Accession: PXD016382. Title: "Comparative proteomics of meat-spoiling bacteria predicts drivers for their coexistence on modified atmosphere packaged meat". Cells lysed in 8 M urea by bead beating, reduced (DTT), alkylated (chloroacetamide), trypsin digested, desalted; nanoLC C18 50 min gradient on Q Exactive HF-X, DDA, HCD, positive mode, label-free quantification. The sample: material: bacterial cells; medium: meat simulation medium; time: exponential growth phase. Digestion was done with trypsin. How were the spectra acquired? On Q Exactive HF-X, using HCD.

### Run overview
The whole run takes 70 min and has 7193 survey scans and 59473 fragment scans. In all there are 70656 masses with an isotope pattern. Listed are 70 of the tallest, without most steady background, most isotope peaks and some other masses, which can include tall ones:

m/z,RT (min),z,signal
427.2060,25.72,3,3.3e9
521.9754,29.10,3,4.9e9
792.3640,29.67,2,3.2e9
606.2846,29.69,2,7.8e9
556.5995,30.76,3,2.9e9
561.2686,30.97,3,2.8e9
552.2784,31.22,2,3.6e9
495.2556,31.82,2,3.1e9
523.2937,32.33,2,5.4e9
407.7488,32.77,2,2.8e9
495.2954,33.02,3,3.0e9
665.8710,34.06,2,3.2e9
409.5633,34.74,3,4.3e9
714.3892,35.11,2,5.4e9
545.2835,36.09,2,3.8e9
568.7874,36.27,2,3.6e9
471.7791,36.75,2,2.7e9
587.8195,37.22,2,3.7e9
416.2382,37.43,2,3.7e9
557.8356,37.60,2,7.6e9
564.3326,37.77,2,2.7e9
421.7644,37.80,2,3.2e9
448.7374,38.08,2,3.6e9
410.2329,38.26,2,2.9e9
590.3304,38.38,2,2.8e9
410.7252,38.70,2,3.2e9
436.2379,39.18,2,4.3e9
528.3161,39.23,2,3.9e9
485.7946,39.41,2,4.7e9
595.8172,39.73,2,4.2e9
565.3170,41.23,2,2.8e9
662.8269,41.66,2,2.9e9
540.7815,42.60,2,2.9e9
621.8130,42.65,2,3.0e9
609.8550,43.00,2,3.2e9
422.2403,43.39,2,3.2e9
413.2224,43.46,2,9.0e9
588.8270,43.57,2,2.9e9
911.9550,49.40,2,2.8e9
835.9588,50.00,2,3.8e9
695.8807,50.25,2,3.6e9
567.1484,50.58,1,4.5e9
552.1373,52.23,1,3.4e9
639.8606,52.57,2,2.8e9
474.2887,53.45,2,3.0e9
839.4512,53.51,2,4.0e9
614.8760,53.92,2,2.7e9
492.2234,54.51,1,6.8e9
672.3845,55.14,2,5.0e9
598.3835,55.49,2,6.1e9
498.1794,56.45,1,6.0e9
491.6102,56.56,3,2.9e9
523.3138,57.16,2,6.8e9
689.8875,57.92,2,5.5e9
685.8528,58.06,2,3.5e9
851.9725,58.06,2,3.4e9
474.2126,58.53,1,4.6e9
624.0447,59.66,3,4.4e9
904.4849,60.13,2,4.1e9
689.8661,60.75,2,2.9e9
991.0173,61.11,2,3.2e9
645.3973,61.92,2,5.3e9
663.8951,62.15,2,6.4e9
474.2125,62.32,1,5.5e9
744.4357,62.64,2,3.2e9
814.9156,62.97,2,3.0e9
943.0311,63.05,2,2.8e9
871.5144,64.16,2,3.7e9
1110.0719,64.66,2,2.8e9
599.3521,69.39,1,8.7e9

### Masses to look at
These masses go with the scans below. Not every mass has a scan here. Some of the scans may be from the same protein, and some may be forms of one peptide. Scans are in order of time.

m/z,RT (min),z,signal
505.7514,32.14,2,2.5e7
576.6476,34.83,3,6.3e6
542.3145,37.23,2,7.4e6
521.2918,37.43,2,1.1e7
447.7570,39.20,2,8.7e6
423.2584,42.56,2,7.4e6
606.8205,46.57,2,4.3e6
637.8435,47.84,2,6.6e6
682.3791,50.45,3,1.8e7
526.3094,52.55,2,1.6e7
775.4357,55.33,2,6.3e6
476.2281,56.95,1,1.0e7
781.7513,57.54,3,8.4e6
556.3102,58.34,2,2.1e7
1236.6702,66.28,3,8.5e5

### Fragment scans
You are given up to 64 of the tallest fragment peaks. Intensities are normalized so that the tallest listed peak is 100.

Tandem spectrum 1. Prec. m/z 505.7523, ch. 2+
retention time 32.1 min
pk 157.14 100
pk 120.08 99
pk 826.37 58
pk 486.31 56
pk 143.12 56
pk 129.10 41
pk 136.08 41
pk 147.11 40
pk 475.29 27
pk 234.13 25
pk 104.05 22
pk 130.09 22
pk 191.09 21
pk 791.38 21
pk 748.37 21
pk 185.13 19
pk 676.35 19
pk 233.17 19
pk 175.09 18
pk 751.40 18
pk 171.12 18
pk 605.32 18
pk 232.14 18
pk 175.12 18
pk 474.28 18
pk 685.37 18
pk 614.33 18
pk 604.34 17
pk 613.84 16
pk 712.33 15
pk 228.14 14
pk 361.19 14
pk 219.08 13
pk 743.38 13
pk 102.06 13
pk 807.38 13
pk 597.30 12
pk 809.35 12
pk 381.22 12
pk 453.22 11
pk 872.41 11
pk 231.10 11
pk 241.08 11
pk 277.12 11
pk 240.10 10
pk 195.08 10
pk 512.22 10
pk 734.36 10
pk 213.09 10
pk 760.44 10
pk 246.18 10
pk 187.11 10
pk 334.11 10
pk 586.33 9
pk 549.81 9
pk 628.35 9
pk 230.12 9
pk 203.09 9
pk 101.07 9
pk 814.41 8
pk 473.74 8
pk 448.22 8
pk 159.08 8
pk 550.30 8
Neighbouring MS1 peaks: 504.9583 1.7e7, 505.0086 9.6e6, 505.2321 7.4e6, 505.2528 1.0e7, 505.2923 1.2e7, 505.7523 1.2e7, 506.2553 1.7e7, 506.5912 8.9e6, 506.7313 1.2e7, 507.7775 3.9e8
Likeliest peptide: AINDTDSFK 99%
From: Multifunctional 2',3'-cyclic-nucleotide 2'-phosphodiesterase/5'-nucleotidase/3'-nucleotidase (CKN69_03320, A0A7Z8D091)
Identified fragments: 120.08 immonium F | 129.10 y1-H2O | 130.09 y1-NH3 | 147.11 y1 | 157.14 a2 | 185.13 b2 | 381.22 y3 | 597.30 y5 | 712.33 y6 | 809.35 y7-NH3 | 826.37 y7
Probable second peptide in the scan: M(+15.99)ADAMIEGR (2+), giving 175.12 y1 | 219.08 b2 | 232.14 y2 | 334.11 b3 | 361.19 y3 | 474.28 y4 | 676.35 y6 | 791.38 y7

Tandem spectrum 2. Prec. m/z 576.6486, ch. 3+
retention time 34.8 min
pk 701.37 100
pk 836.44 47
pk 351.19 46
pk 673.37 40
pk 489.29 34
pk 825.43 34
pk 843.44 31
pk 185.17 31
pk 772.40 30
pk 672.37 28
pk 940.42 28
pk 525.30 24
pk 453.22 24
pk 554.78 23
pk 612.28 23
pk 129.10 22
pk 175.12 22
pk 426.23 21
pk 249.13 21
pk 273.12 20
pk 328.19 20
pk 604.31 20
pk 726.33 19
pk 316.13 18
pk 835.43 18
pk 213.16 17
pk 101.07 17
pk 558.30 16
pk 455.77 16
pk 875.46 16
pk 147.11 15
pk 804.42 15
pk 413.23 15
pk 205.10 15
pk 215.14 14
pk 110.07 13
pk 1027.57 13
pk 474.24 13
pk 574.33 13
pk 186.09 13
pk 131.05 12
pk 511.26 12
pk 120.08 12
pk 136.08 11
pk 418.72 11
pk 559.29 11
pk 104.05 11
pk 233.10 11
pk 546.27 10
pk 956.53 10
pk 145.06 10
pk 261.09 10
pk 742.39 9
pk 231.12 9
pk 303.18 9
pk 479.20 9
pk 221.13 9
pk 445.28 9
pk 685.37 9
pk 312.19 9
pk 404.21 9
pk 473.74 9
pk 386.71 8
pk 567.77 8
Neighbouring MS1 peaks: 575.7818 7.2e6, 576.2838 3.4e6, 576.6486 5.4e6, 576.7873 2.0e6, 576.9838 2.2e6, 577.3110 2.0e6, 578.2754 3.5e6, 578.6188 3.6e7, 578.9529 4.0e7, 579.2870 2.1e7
Likeliest peptide: GREIAGTGTIAPDGTVGR 90%
From: endopeptidase La (CKN69_11155, A0A7Z8G405)
Identified fragments: 175.12 y1 | 351.19 y7^2 | 386.71 y8^2 | 489.29 y5 | 604.31 y6 | 685.37 b7 | 701.37 y7 | 742.39 b8 | 772.40 y8 | 825.43 b9-H2O | 843.44 b9 | 956.53 b10 | 1027.57 b11

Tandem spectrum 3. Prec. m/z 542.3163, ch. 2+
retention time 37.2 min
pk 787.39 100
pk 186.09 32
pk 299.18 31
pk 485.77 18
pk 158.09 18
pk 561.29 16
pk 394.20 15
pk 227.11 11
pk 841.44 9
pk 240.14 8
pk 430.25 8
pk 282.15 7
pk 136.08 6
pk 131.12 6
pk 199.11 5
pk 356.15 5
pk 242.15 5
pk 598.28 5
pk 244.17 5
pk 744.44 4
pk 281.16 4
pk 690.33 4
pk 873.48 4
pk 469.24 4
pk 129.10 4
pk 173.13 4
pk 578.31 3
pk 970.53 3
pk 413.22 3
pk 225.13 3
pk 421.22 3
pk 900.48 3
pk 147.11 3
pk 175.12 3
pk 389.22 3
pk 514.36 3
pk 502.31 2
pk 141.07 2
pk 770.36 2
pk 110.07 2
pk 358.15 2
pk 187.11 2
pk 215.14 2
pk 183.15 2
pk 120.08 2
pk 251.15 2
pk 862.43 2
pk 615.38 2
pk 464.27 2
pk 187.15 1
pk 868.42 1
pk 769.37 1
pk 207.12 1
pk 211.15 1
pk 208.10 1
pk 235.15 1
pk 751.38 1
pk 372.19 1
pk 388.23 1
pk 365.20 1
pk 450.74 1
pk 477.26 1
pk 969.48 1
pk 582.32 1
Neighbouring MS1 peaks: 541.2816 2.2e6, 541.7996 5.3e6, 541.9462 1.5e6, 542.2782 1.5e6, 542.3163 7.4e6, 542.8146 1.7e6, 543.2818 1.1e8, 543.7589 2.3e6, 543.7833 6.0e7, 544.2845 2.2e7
Likeliest peptide: IPEEIINQK 90%
From: Multifunctional 2',3'-cyclic-nucleotide 2'-phosphodiesterase/5'-nucleotidase/3'-nucleotidase (CKN69_03320, A0A7Z8D091)
Identified fragments: 129.10 y1-H2O | 147.11 y1 | 183.15 a2 | 211.15 b2 | 389.22 y3 | 469.24 b4 | 477.26 y8-NH3^2 | 485.77 y8^2 | 502.31 y4 | 582.32 b5 | 744.44 y6 | 873.48 y7 | 970.53 y8
Probable second peptide in the scan: NAIPEMPASR (2+), giving 175.12 y1 | 186.09 b2 | 299.18 b3 | 430.25 y4 | 561.29 y5 | 690.33 y6 | 787.39 y7 | 900.48 y8

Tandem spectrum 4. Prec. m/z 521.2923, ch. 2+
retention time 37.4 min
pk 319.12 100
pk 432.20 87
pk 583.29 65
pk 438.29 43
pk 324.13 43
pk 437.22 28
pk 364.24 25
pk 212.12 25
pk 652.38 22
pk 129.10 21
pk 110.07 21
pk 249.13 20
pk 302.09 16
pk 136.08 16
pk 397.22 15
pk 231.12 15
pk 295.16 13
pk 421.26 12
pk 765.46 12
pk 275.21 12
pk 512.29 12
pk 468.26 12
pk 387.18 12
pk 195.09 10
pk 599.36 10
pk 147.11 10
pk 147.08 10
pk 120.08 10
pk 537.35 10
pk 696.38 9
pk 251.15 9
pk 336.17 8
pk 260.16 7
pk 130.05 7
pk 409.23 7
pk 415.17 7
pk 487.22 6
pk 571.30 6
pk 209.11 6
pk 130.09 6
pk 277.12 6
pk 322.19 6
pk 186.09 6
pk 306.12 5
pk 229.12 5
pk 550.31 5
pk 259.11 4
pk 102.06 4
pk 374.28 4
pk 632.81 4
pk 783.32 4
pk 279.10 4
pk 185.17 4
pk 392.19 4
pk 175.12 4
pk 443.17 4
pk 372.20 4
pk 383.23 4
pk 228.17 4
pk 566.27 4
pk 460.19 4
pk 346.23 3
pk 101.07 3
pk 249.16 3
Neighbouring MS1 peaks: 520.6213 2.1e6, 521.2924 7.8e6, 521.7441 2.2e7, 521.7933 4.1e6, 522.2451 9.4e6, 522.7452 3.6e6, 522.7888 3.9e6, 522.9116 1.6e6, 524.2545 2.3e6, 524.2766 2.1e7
Likeliest peptide: EFIDYVKK 99%
From: endopeptidase La (CKN69_11155, A0A7Z8G405)
Identified fragments: 102.06 a1 | 120.08 immonium F | 129.10 y1-H2O | 130.09 y1-NH3 | 136.08 immonium Y | 147.11 y1 | 249.13 a2 | 259.11 b2-H2O | 275.21 y2 | 277.12 b2 | 372.20 b3-H2O | 374.28 y3 | 383.23 y6^2 | 487.22 b4-H2O | 512.29 parent-H2O^2 | 537.35 y4 | 652.38 y5 | 765.46 y6

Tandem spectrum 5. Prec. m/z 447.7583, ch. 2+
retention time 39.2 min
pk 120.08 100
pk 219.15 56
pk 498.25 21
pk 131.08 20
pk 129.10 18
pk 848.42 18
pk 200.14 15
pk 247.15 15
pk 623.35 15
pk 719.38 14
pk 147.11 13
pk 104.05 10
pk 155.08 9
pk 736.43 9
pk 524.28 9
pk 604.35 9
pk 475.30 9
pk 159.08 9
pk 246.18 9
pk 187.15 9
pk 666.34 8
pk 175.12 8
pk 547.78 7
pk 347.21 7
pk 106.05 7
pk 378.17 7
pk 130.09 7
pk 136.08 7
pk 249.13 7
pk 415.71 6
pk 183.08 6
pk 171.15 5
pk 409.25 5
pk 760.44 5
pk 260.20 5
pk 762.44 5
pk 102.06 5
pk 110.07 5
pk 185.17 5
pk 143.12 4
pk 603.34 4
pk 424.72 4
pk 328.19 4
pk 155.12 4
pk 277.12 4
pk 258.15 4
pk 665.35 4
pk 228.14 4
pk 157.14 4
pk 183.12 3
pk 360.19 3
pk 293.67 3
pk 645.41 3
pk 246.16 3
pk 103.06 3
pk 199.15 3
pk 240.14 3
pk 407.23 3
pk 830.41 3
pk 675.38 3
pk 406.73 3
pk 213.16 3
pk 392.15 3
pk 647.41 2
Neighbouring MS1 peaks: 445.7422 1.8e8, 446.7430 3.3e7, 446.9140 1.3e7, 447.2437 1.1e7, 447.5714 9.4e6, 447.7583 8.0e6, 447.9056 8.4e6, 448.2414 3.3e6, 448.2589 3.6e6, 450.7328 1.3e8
Likeliest peptide: SAIVDYVK 99%
From: Multifunctional 2',3'-cyclic-nucleotide 2'-phosphodiesterase/5'-nucleotidase/3'-nucleotidase (CKN69_03320, A0A7Z8D091)
Identified fragments: 129.10 y1-H2O | 130.09 y1-NH3 | 131.08 a2 | 136.08 immonium Y | 147.11 y1 | 159.08 b2 | 246.18 y2 | 409.25 y3 | 524.28 y4 | 623.35 y5 | 736.43 y6
Probable second peptide in the scan: FVVFEDEKTAR (3+), giving 175.12 y1 | 246.16 y2 | 247.15 b2 | 347.21 y3 | 475.30 y4 | 604.35 y5 | 719.38 y6 | 848.42 y7

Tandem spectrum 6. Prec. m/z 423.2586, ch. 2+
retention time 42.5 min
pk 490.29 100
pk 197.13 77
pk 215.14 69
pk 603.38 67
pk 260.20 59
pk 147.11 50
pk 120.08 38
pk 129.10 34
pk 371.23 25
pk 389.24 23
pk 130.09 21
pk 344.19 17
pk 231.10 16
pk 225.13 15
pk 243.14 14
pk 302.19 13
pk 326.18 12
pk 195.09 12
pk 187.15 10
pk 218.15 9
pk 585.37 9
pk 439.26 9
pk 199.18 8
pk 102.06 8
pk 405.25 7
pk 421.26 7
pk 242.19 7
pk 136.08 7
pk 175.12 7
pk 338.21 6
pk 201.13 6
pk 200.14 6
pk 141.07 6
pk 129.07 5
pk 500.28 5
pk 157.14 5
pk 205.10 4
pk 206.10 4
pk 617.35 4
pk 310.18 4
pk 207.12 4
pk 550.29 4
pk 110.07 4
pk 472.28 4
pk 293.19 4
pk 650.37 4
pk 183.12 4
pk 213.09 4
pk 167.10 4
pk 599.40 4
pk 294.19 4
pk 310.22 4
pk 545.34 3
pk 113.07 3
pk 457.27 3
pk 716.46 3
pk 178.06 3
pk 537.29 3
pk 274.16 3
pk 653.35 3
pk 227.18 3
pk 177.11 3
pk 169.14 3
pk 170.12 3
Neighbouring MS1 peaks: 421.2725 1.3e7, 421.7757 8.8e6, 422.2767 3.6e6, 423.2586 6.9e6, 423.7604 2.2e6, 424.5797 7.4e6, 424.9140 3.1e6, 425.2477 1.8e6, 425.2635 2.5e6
Likeliest peptide: ELLTELK 98%
From: Multifunctional 2',3'-cyclic-nucleotide 2'-phosphodiesterase/5'-nucleotidase/3'-nucleotidase (CKN69_03320, A0A7Z8D091)
Identified fragments: 102.06 a1 | 129.10 y1-H2O | 130.09 y1-NH3 | 147.11 y1 | 199.18 internal LL-CO | 213.09 internal TE-H2O | 215.14 a2 | 225.13 b2-H2O | 227.18 internal LL | 231.10 internal TE | 242.19 y2-H2O | 243.14 b2 | 260.20 y2 | 293.19 y5-H2O^2 | 302.19 y5^2 | 326.18 internal LTE-H2O | 338.21 b3-H2O | 344.19 internal LTE | 371.23 y3-H2O | 389.24 y3 | 439.26 b4-H2O | 457.27 b4 | 472.28 y4-H2O | 490.29 y4 | 585.37 y5-H2O | 603.38 y5 | 716.46 y6

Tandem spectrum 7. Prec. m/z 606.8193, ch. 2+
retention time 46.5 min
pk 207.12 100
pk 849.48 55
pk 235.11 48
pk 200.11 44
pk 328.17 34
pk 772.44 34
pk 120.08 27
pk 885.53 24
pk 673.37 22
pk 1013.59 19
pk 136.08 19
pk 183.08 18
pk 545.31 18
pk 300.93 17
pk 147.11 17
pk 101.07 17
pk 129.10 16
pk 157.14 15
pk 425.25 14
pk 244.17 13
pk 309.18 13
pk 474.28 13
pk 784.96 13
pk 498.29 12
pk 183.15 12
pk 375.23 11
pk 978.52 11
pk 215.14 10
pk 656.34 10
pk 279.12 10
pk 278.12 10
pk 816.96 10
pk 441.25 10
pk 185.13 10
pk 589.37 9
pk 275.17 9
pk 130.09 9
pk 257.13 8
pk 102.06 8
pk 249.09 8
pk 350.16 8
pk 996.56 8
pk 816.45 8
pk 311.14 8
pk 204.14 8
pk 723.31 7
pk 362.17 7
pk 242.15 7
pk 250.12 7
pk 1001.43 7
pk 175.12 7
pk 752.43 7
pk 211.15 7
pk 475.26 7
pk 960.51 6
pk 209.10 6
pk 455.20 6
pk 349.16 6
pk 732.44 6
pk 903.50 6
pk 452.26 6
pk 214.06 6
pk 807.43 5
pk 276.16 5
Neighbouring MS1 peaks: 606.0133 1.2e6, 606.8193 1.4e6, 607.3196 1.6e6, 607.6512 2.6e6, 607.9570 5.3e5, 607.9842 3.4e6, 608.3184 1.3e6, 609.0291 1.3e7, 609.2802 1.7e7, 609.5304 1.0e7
Likeliest peptide: SFEPYTIVEK 99%
From: Multifunctional 2',3'-cyclic-nucleotide 2'-phosphodiesterase/5'-nucleotidase/3'-nucleotidase (CKN69_03320, A0A7Z8D091)
Identified fragments: 102.06 immonium E | 120.08 immonium F | 129.10 y1-H2O | 130.09 y1-NH3 | 136.08 immonium Y | 147.11 y1 | 207.12 a2 | 235.11 b2 | 276.16 y2 | 362.17 internal PYT | 375.23 y3 | 425.25 y7^2 | 475.26 internal PYTI | 589.37 y5 | 752.43 y6 | 849.48 y7 | 960.51 y8-H2O | 978.52 y8

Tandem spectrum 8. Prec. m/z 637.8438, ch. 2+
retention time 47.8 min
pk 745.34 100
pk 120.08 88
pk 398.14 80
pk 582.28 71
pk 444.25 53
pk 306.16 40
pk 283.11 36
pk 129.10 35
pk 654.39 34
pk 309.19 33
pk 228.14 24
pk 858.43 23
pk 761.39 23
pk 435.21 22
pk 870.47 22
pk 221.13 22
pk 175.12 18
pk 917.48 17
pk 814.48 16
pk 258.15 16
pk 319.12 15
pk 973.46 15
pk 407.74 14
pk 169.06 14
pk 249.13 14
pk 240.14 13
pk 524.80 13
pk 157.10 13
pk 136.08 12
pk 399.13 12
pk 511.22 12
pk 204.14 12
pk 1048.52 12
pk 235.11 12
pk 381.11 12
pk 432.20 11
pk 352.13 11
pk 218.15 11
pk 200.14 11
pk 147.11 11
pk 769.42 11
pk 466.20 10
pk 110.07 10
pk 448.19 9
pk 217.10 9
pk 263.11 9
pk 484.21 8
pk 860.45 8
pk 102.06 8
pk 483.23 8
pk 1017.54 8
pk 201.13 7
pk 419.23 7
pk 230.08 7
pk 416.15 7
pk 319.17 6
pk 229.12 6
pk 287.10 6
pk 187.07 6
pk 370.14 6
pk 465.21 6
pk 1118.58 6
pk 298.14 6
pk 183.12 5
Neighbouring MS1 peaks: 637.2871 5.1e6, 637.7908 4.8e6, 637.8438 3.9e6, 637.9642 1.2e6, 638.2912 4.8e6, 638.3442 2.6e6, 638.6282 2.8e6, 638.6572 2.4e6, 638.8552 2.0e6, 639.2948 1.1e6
Likeliest peptide: GVTFTDPIPEAK 99%
From: Multifunctional 2',3'-cyclic-nucleotide 2'-phosphodiesterase/5'-nucleotidase/3'-nucleotidase (CKN69_03320, A0A7Z8D091)
Identified fragments: 102.06 immonium E | 120.08 immonium F | 129.10 a2 | 147.11 y1 | 157.10 b2 | 200.14 y2-H2O | 201.13 y2-NH3 | 218.15 y2 | 240.14 b3-H2O | 258.15 b3 | 298.14 internal PEA | 444.25 y4 | 654.39 y6 | 769.42 y7 | 870.47 y8 | 1017.54 y9 | 1118.58 y10
Probable second peptide in the scan: EGNDLYFEMR (2+), giving 175.12 y1 | 187.07 b2 | 306.16 y2 | 416.15 b4 | 435.21 y3 | 582.28 y4 | 745.34 y5 | 858.43 y6 | 973.46 y7

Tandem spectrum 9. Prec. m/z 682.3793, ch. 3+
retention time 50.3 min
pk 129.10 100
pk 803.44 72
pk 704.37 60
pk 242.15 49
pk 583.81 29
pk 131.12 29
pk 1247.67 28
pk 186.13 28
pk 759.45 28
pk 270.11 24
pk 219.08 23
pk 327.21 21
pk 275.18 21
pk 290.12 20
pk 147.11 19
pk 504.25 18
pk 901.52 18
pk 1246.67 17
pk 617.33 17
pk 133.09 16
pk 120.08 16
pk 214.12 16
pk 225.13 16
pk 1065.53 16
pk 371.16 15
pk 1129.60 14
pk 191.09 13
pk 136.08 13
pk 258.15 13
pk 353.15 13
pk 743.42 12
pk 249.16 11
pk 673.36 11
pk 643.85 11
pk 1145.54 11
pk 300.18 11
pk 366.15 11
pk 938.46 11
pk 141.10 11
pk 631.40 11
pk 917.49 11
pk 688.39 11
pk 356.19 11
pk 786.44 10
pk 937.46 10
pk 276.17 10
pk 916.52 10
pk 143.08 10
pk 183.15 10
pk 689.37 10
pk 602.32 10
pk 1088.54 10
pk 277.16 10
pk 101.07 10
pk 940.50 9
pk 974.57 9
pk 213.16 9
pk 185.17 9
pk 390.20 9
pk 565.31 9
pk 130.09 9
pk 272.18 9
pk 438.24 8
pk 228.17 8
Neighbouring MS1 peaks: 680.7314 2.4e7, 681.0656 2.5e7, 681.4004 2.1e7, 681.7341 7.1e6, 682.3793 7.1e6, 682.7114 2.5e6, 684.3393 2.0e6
Likeliest peptide: FKELLQPGDTIVSLNDQK 99%
From: endopeptidase La (CKN69_11155, A0A7Z8G405)
Identified fragments: 101.07 immonium Q | 120.08 immonium F | 129.10 y1-H2O | 130.09 y1-NH3 | 147.11 y1 | 258.15 y2-NH3 | 270.11 internal PGD | 275.18 y2 | 276.17 b2 | 390.20 y3 | 504.25 y4 | 565.31 b10^2 | 617.33 y5 | 631.40 b5 | 643.85 y12^2 | 704.37 y6 | 759.45 b6 | 803.44 y7 | 916.52 y8 | 1129.60 b10

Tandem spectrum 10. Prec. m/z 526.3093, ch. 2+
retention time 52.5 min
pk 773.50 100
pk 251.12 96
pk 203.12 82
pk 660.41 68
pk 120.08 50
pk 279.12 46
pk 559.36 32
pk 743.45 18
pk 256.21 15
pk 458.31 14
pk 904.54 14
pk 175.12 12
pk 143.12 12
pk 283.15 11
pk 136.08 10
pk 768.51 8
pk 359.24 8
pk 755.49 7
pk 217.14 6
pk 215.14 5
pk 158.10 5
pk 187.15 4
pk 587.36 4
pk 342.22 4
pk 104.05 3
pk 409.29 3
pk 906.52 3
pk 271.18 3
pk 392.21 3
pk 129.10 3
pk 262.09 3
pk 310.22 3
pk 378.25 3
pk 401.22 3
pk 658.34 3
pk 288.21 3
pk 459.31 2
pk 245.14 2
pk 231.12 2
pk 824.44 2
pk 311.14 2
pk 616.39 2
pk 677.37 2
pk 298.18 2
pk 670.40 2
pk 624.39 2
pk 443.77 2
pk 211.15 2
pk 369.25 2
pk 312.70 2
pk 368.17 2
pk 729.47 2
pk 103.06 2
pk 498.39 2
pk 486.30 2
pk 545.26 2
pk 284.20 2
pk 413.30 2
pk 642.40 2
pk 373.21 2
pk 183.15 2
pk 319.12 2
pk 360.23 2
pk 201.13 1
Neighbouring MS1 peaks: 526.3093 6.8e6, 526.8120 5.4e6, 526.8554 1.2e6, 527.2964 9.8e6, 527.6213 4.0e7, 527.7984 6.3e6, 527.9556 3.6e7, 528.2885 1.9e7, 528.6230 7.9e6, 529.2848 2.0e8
Likeliest peptide: FMLTTVAIR 99%
From: endopeptidase La (CKN69_11155, A0A7Z8G405)
Identified fragments: 104.05 immonium M | 120.08 immonium F | 175.12 y1 | 187.15 internal LT-CO | 201.13 internal TV | 215.14 internal LT | 217.14 internal ML-CO | 245.14 internal ML | 251.12 a2 | 271.18 y2-NH3 | 279.12 b2 | 284.20 internal VAI | 288.21 y2 | 342.22 y3-NH3 | 359.24 y3 | 373.21 internal TTVA | 378.25 y7-H2O^2 | 392.21 b3 | 443.77 y8-H2O^2 | 458.31 y4 | 559.36 y5 | 642.40 y6-H2O | 660.41 y6 | 755.49 y7-H2O | 773.50 y7 | 904.54 y8

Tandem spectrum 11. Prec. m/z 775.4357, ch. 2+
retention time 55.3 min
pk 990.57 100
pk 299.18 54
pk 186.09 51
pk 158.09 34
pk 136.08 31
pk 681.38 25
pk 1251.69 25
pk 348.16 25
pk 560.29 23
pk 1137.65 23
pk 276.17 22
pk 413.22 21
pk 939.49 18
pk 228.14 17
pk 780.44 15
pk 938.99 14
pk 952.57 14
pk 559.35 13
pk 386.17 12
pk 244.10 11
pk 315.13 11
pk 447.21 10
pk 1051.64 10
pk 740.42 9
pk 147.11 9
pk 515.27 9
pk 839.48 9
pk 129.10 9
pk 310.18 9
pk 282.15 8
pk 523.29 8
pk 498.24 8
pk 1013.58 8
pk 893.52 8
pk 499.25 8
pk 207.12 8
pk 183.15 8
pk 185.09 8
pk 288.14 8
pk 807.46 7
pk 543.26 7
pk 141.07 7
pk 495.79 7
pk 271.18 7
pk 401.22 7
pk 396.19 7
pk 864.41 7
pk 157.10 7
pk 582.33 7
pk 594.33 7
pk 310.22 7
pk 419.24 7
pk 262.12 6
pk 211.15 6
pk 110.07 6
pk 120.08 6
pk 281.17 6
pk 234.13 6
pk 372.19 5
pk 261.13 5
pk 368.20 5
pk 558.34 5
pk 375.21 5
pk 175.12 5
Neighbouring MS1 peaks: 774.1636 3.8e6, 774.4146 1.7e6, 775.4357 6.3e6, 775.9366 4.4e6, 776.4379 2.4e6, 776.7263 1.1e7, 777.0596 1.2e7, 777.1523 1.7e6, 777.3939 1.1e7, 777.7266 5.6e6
Likeliest peptide: NALNFPIVSANVYK 99%
From: Multifunctional 2',3'-cyclic-nucleotide 2'-phosphodiesterase/5'-nucleotidase/3'-nucleotidase (CKN69_03320, A0A7Z8D091)
Identified fragments: 120.08 immonium F | 129.10 y1-H2O | 136.08 immonium Y | 147.11 y1 | 158.09 a2 | 183.15 internal PI-CO | 186.09 b2 | 211.15 internal PI | 228.14 internal LN | 234.13 internal NF-CO | 262.12 internal NF | 271.18 a3 | 281.17 b3-H2O | 282.15 b3-NH3 | 299.18 b3 | 310.18 y2 | 310.22 internal PIV | 372.19 internal VSAN | 375.21 internal LNF | 396.19 b4-NH3 | 413.22 b4 | 495.79 y9^2 | 523.29 y4 | 560.29 b5 | 582.33 internal PIVSAN | 594.33 y5 | 780.44 y7 | 893.52 y8 | 990.57 y9 | 1137.65 y10 | 1251.69 y11
Probable second peptide in the scan: NEAALVLVHVIDTR (2+), giving 175.12 y1 | 244.10 b2 | 276.17 y2 | 315.13 b3 | 386.17 b4 | 499.25 b5 | 740.42 y6 | 839.48 y7 | 952.57 y8 | 1051.64 y9

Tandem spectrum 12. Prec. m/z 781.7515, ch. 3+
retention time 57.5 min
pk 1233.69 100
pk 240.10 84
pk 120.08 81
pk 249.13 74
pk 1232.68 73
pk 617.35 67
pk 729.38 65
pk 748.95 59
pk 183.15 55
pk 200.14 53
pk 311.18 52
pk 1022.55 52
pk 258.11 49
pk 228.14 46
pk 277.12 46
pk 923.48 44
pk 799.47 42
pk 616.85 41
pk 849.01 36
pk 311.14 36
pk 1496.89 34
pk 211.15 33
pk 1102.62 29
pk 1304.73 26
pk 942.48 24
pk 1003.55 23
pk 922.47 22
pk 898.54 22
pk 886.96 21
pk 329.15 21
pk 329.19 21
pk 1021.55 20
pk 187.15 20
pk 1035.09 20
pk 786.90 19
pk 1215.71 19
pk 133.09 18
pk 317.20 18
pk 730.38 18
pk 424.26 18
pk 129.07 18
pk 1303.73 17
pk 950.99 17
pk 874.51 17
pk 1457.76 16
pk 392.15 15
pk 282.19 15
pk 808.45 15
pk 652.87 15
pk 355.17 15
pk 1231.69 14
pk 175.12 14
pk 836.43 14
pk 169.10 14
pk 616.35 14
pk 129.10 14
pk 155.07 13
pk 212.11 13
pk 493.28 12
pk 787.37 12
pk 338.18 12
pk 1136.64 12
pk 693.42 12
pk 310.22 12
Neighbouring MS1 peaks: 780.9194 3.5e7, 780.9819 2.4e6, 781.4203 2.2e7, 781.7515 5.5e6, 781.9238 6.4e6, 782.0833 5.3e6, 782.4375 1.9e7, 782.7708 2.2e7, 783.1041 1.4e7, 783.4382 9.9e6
Likeliest peptide: unknown

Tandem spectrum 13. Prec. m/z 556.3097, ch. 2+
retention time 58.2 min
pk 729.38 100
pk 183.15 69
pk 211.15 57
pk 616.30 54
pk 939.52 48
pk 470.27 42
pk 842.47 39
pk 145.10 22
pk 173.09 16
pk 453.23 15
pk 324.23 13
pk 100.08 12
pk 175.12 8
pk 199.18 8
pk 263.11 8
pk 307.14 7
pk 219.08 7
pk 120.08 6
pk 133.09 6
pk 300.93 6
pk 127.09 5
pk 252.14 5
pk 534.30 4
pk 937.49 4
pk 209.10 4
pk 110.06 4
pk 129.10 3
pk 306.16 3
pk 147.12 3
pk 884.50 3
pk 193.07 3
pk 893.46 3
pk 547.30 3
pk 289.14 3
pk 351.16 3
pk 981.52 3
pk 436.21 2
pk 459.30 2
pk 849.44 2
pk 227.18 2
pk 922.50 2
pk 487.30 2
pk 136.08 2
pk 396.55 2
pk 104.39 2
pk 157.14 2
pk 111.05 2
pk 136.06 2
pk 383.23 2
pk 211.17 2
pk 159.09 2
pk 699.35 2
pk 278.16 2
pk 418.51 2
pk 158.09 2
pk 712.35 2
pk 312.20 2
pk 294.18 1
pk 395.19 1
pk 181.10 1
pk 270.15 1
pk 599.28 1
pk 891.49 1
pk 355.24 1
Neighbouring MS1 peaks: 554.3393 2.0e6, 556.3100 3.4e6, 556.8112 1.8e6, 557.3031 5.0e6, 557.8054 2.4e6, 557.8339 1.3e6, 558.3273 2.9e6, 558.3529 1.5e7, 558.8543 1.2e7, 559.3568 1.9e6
Likeliest peptide: ATPLLYFMR 99%
From: endopeptidase La (CKN69_11155, A0A7Z8G405)
Identified fragments: 120.08 immonium F | 136.08 immonium Y | 145.10 a2 | 158.09 y1-NH3 | 173.09 b2 | 175.12 y1 | 183.15 internal PL-CO | 199.18 internal LL-CO | 211.15 internal PL | 227.18 internal LL | 252.14 b3-H2O | 270.15 b3 | 289.14 y2-NH3 | 294.18 internal TPL-H2O | 306.16 y2 | 312.20 internal TPL | 324.23 internal PLL | 355.24 a4 | 383.23 b4 | 436.21 y3-NH3 | 453.23 y3 | 470.27 y7^2 | 487.30 internal PLLY | 547.30 parent-H2O^2 | 599.28 y4-NH3 | 616.30 y4 | 712.35 y5-NH3 | 729.38 y5 | 842.47 y6 | 922.50 y7-NH3 | 939.52 y7

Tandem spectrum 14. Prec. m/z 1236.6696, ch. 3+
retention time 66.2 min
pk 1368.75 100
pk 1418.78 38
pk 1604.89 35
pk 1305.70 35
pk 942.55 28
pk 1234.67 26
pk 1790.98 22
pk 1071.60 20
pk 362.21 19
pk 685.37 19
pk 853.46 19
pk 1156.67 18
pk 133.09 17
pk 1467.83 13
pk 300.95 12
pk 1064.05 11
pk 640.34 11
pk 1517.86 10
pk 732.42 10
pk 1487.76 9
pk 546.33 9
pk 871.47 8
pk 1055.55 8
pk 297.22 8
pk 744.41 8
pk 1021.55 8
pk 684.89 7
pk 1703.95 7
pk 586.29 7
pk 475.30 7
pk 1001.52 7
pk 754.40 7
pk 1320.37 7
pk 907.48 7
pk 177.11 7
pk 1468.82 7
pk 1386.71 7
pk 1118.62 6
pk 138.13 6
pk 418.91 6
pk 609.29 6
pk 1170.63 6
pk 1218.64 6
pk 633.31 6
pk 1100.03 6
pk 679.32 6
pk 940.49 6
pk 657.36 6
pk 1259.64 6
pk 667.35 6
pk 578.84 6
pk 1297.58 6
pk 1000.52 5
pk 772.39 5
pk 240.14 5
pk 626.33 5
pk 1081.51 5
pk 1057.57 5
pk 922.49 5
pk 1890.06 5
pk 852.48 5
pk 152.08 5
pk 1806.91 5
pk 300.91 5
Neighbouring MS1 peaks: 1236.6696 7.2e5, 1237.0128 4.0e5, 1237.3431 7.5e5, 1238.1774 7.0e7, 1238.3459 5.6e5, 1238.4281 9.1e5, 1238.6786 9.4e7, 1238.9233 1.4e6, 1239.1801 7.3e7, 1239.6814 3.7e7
Likeliest peptide: ADFGKNPSALNASLTPAASLAELVPDPTVQAIVETAK at M+1 60%
From: Multifunctional 2',3'-cyclic-nucleotide 2'-phosphodiesterase/5'-nucleotidase/3'-nucleotidase (CKN69_03320, A0A7Z8D091), if the peptide is right
Identified fragments: 240.14 internal PAA | 578.84 y11^2 | 633.31 b6 | 684.89 y13^2 | 907.48 b19^2 | 1001.52 b10 | 1055.55 b22-NH3^2 | 1064.05 b22^2 | 1156.67 y11 | 1218.64 b25^2 | 1368.75 y13 | 1386.71 b14 | 1467.83 y14 | 1487.76 b15

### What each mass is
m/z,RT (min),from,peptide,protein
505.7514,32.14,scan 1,AINDTDSFK,"Multifunctional 2',3'-cyclic-nucleotide 2'-phosphodiesterase/5'-nucleotidase/3'-nucleotidase (A0A7Z8D091)"
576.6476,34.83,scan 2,GREIAGTGTIAPDGTVGR,endopeptidase La (A0A7Z8G405)
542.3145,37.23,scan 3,IPEEIINQK,"Multifunctional 2',3'-cyclic-nucleotide 2'-phosphodiesterase/5'-nucleotidase/3'-nucleotidase (A0A7Z8D091)"
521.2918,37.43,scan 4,EFIDYVKK,endopeptidase La (A0A7Z8G405)
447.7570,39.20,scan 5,SAIVDYVK,"Multifunctional 2',3'-cyclic-nucleotide 2'-phosphodiesterase/5'-nucleotidase/3'-nucleotidase (A0A7Z8D091)"
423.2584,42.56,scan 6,ELLTELK,"Multifunctional 2',3'-cyclic-nucleotide 2'-phosphodiesterase/5'-nucleotidase/3'-nucleotidase (A0A7Z8D091)"
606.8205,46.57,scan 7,SFEPYTIVEK,"Multifunctional 2',3'-cyclic-nucleotide 2'-phosphodiesterase/5'-nucleotidase/3'-nucleotidase (A0A7Z8D091)"
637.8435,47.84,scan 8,GVTFTDPIPEAK,"Multifunctional 2',3'-cyclic-nucleotide 2'-phosphodiesterase/5'-nucleotidase/3'-nucleotidase (A0A7Z8D091)"
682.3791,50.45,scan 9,FKELLQPGDTIVSLNDQK,endopeptidase La (A0A7Z8G405)
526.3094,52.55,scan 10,FMLTTVAIR,endopeptidase La (A0A7Z8G405)
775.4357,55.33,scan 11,NALNFPIVSANVYK,"Multifunctional 2',3'-cyclic-nucleotide 2'-phosphodiesterase/5'-nucleotidase/3'-nucleotidase (A0A7Z8D091)"
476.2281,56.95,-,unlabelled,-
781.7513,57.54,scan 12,unlabelled,-
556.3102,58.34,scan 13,ATPLLYFMR,endopeptidase La (A0A7Z8G405)
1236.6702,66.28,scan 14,ADFGKNPSALNASLTPAASLAELVPDPTVQAIVETAK at M+1 (uncertain),"Multifunctional 2',3'-cyclic-nucleotide 2'-phosphodiesterase/5'-nucleotidase/3'-nucleotidase (A0A7Z8D091), if the peptide is right"

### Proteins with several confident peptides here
- Scans 1, 3, 5, 6, 7, 8 and 11: 7 peptides of Multifunctional 2',3'-cyclic-nucleotide 2'-phosphodiesterase/5'-nucleotidase/3'-nucleotidase (CKN69_03320, A0A7Z8D091). These scans cover residues 562-570, 602-609, 675-683, 776-789, 794-803 and 829-847 of its 1313 residues. Scan 14 may belong here too.
- Scans 2, 4, 9, 10 and 13: 5 peptides of endopeptidase La (CKN69_11155, A0A7Z8G405). These scans cover residues 56-64, 66-74, 142-159, 165-172 and 255-272 of its 344 residues.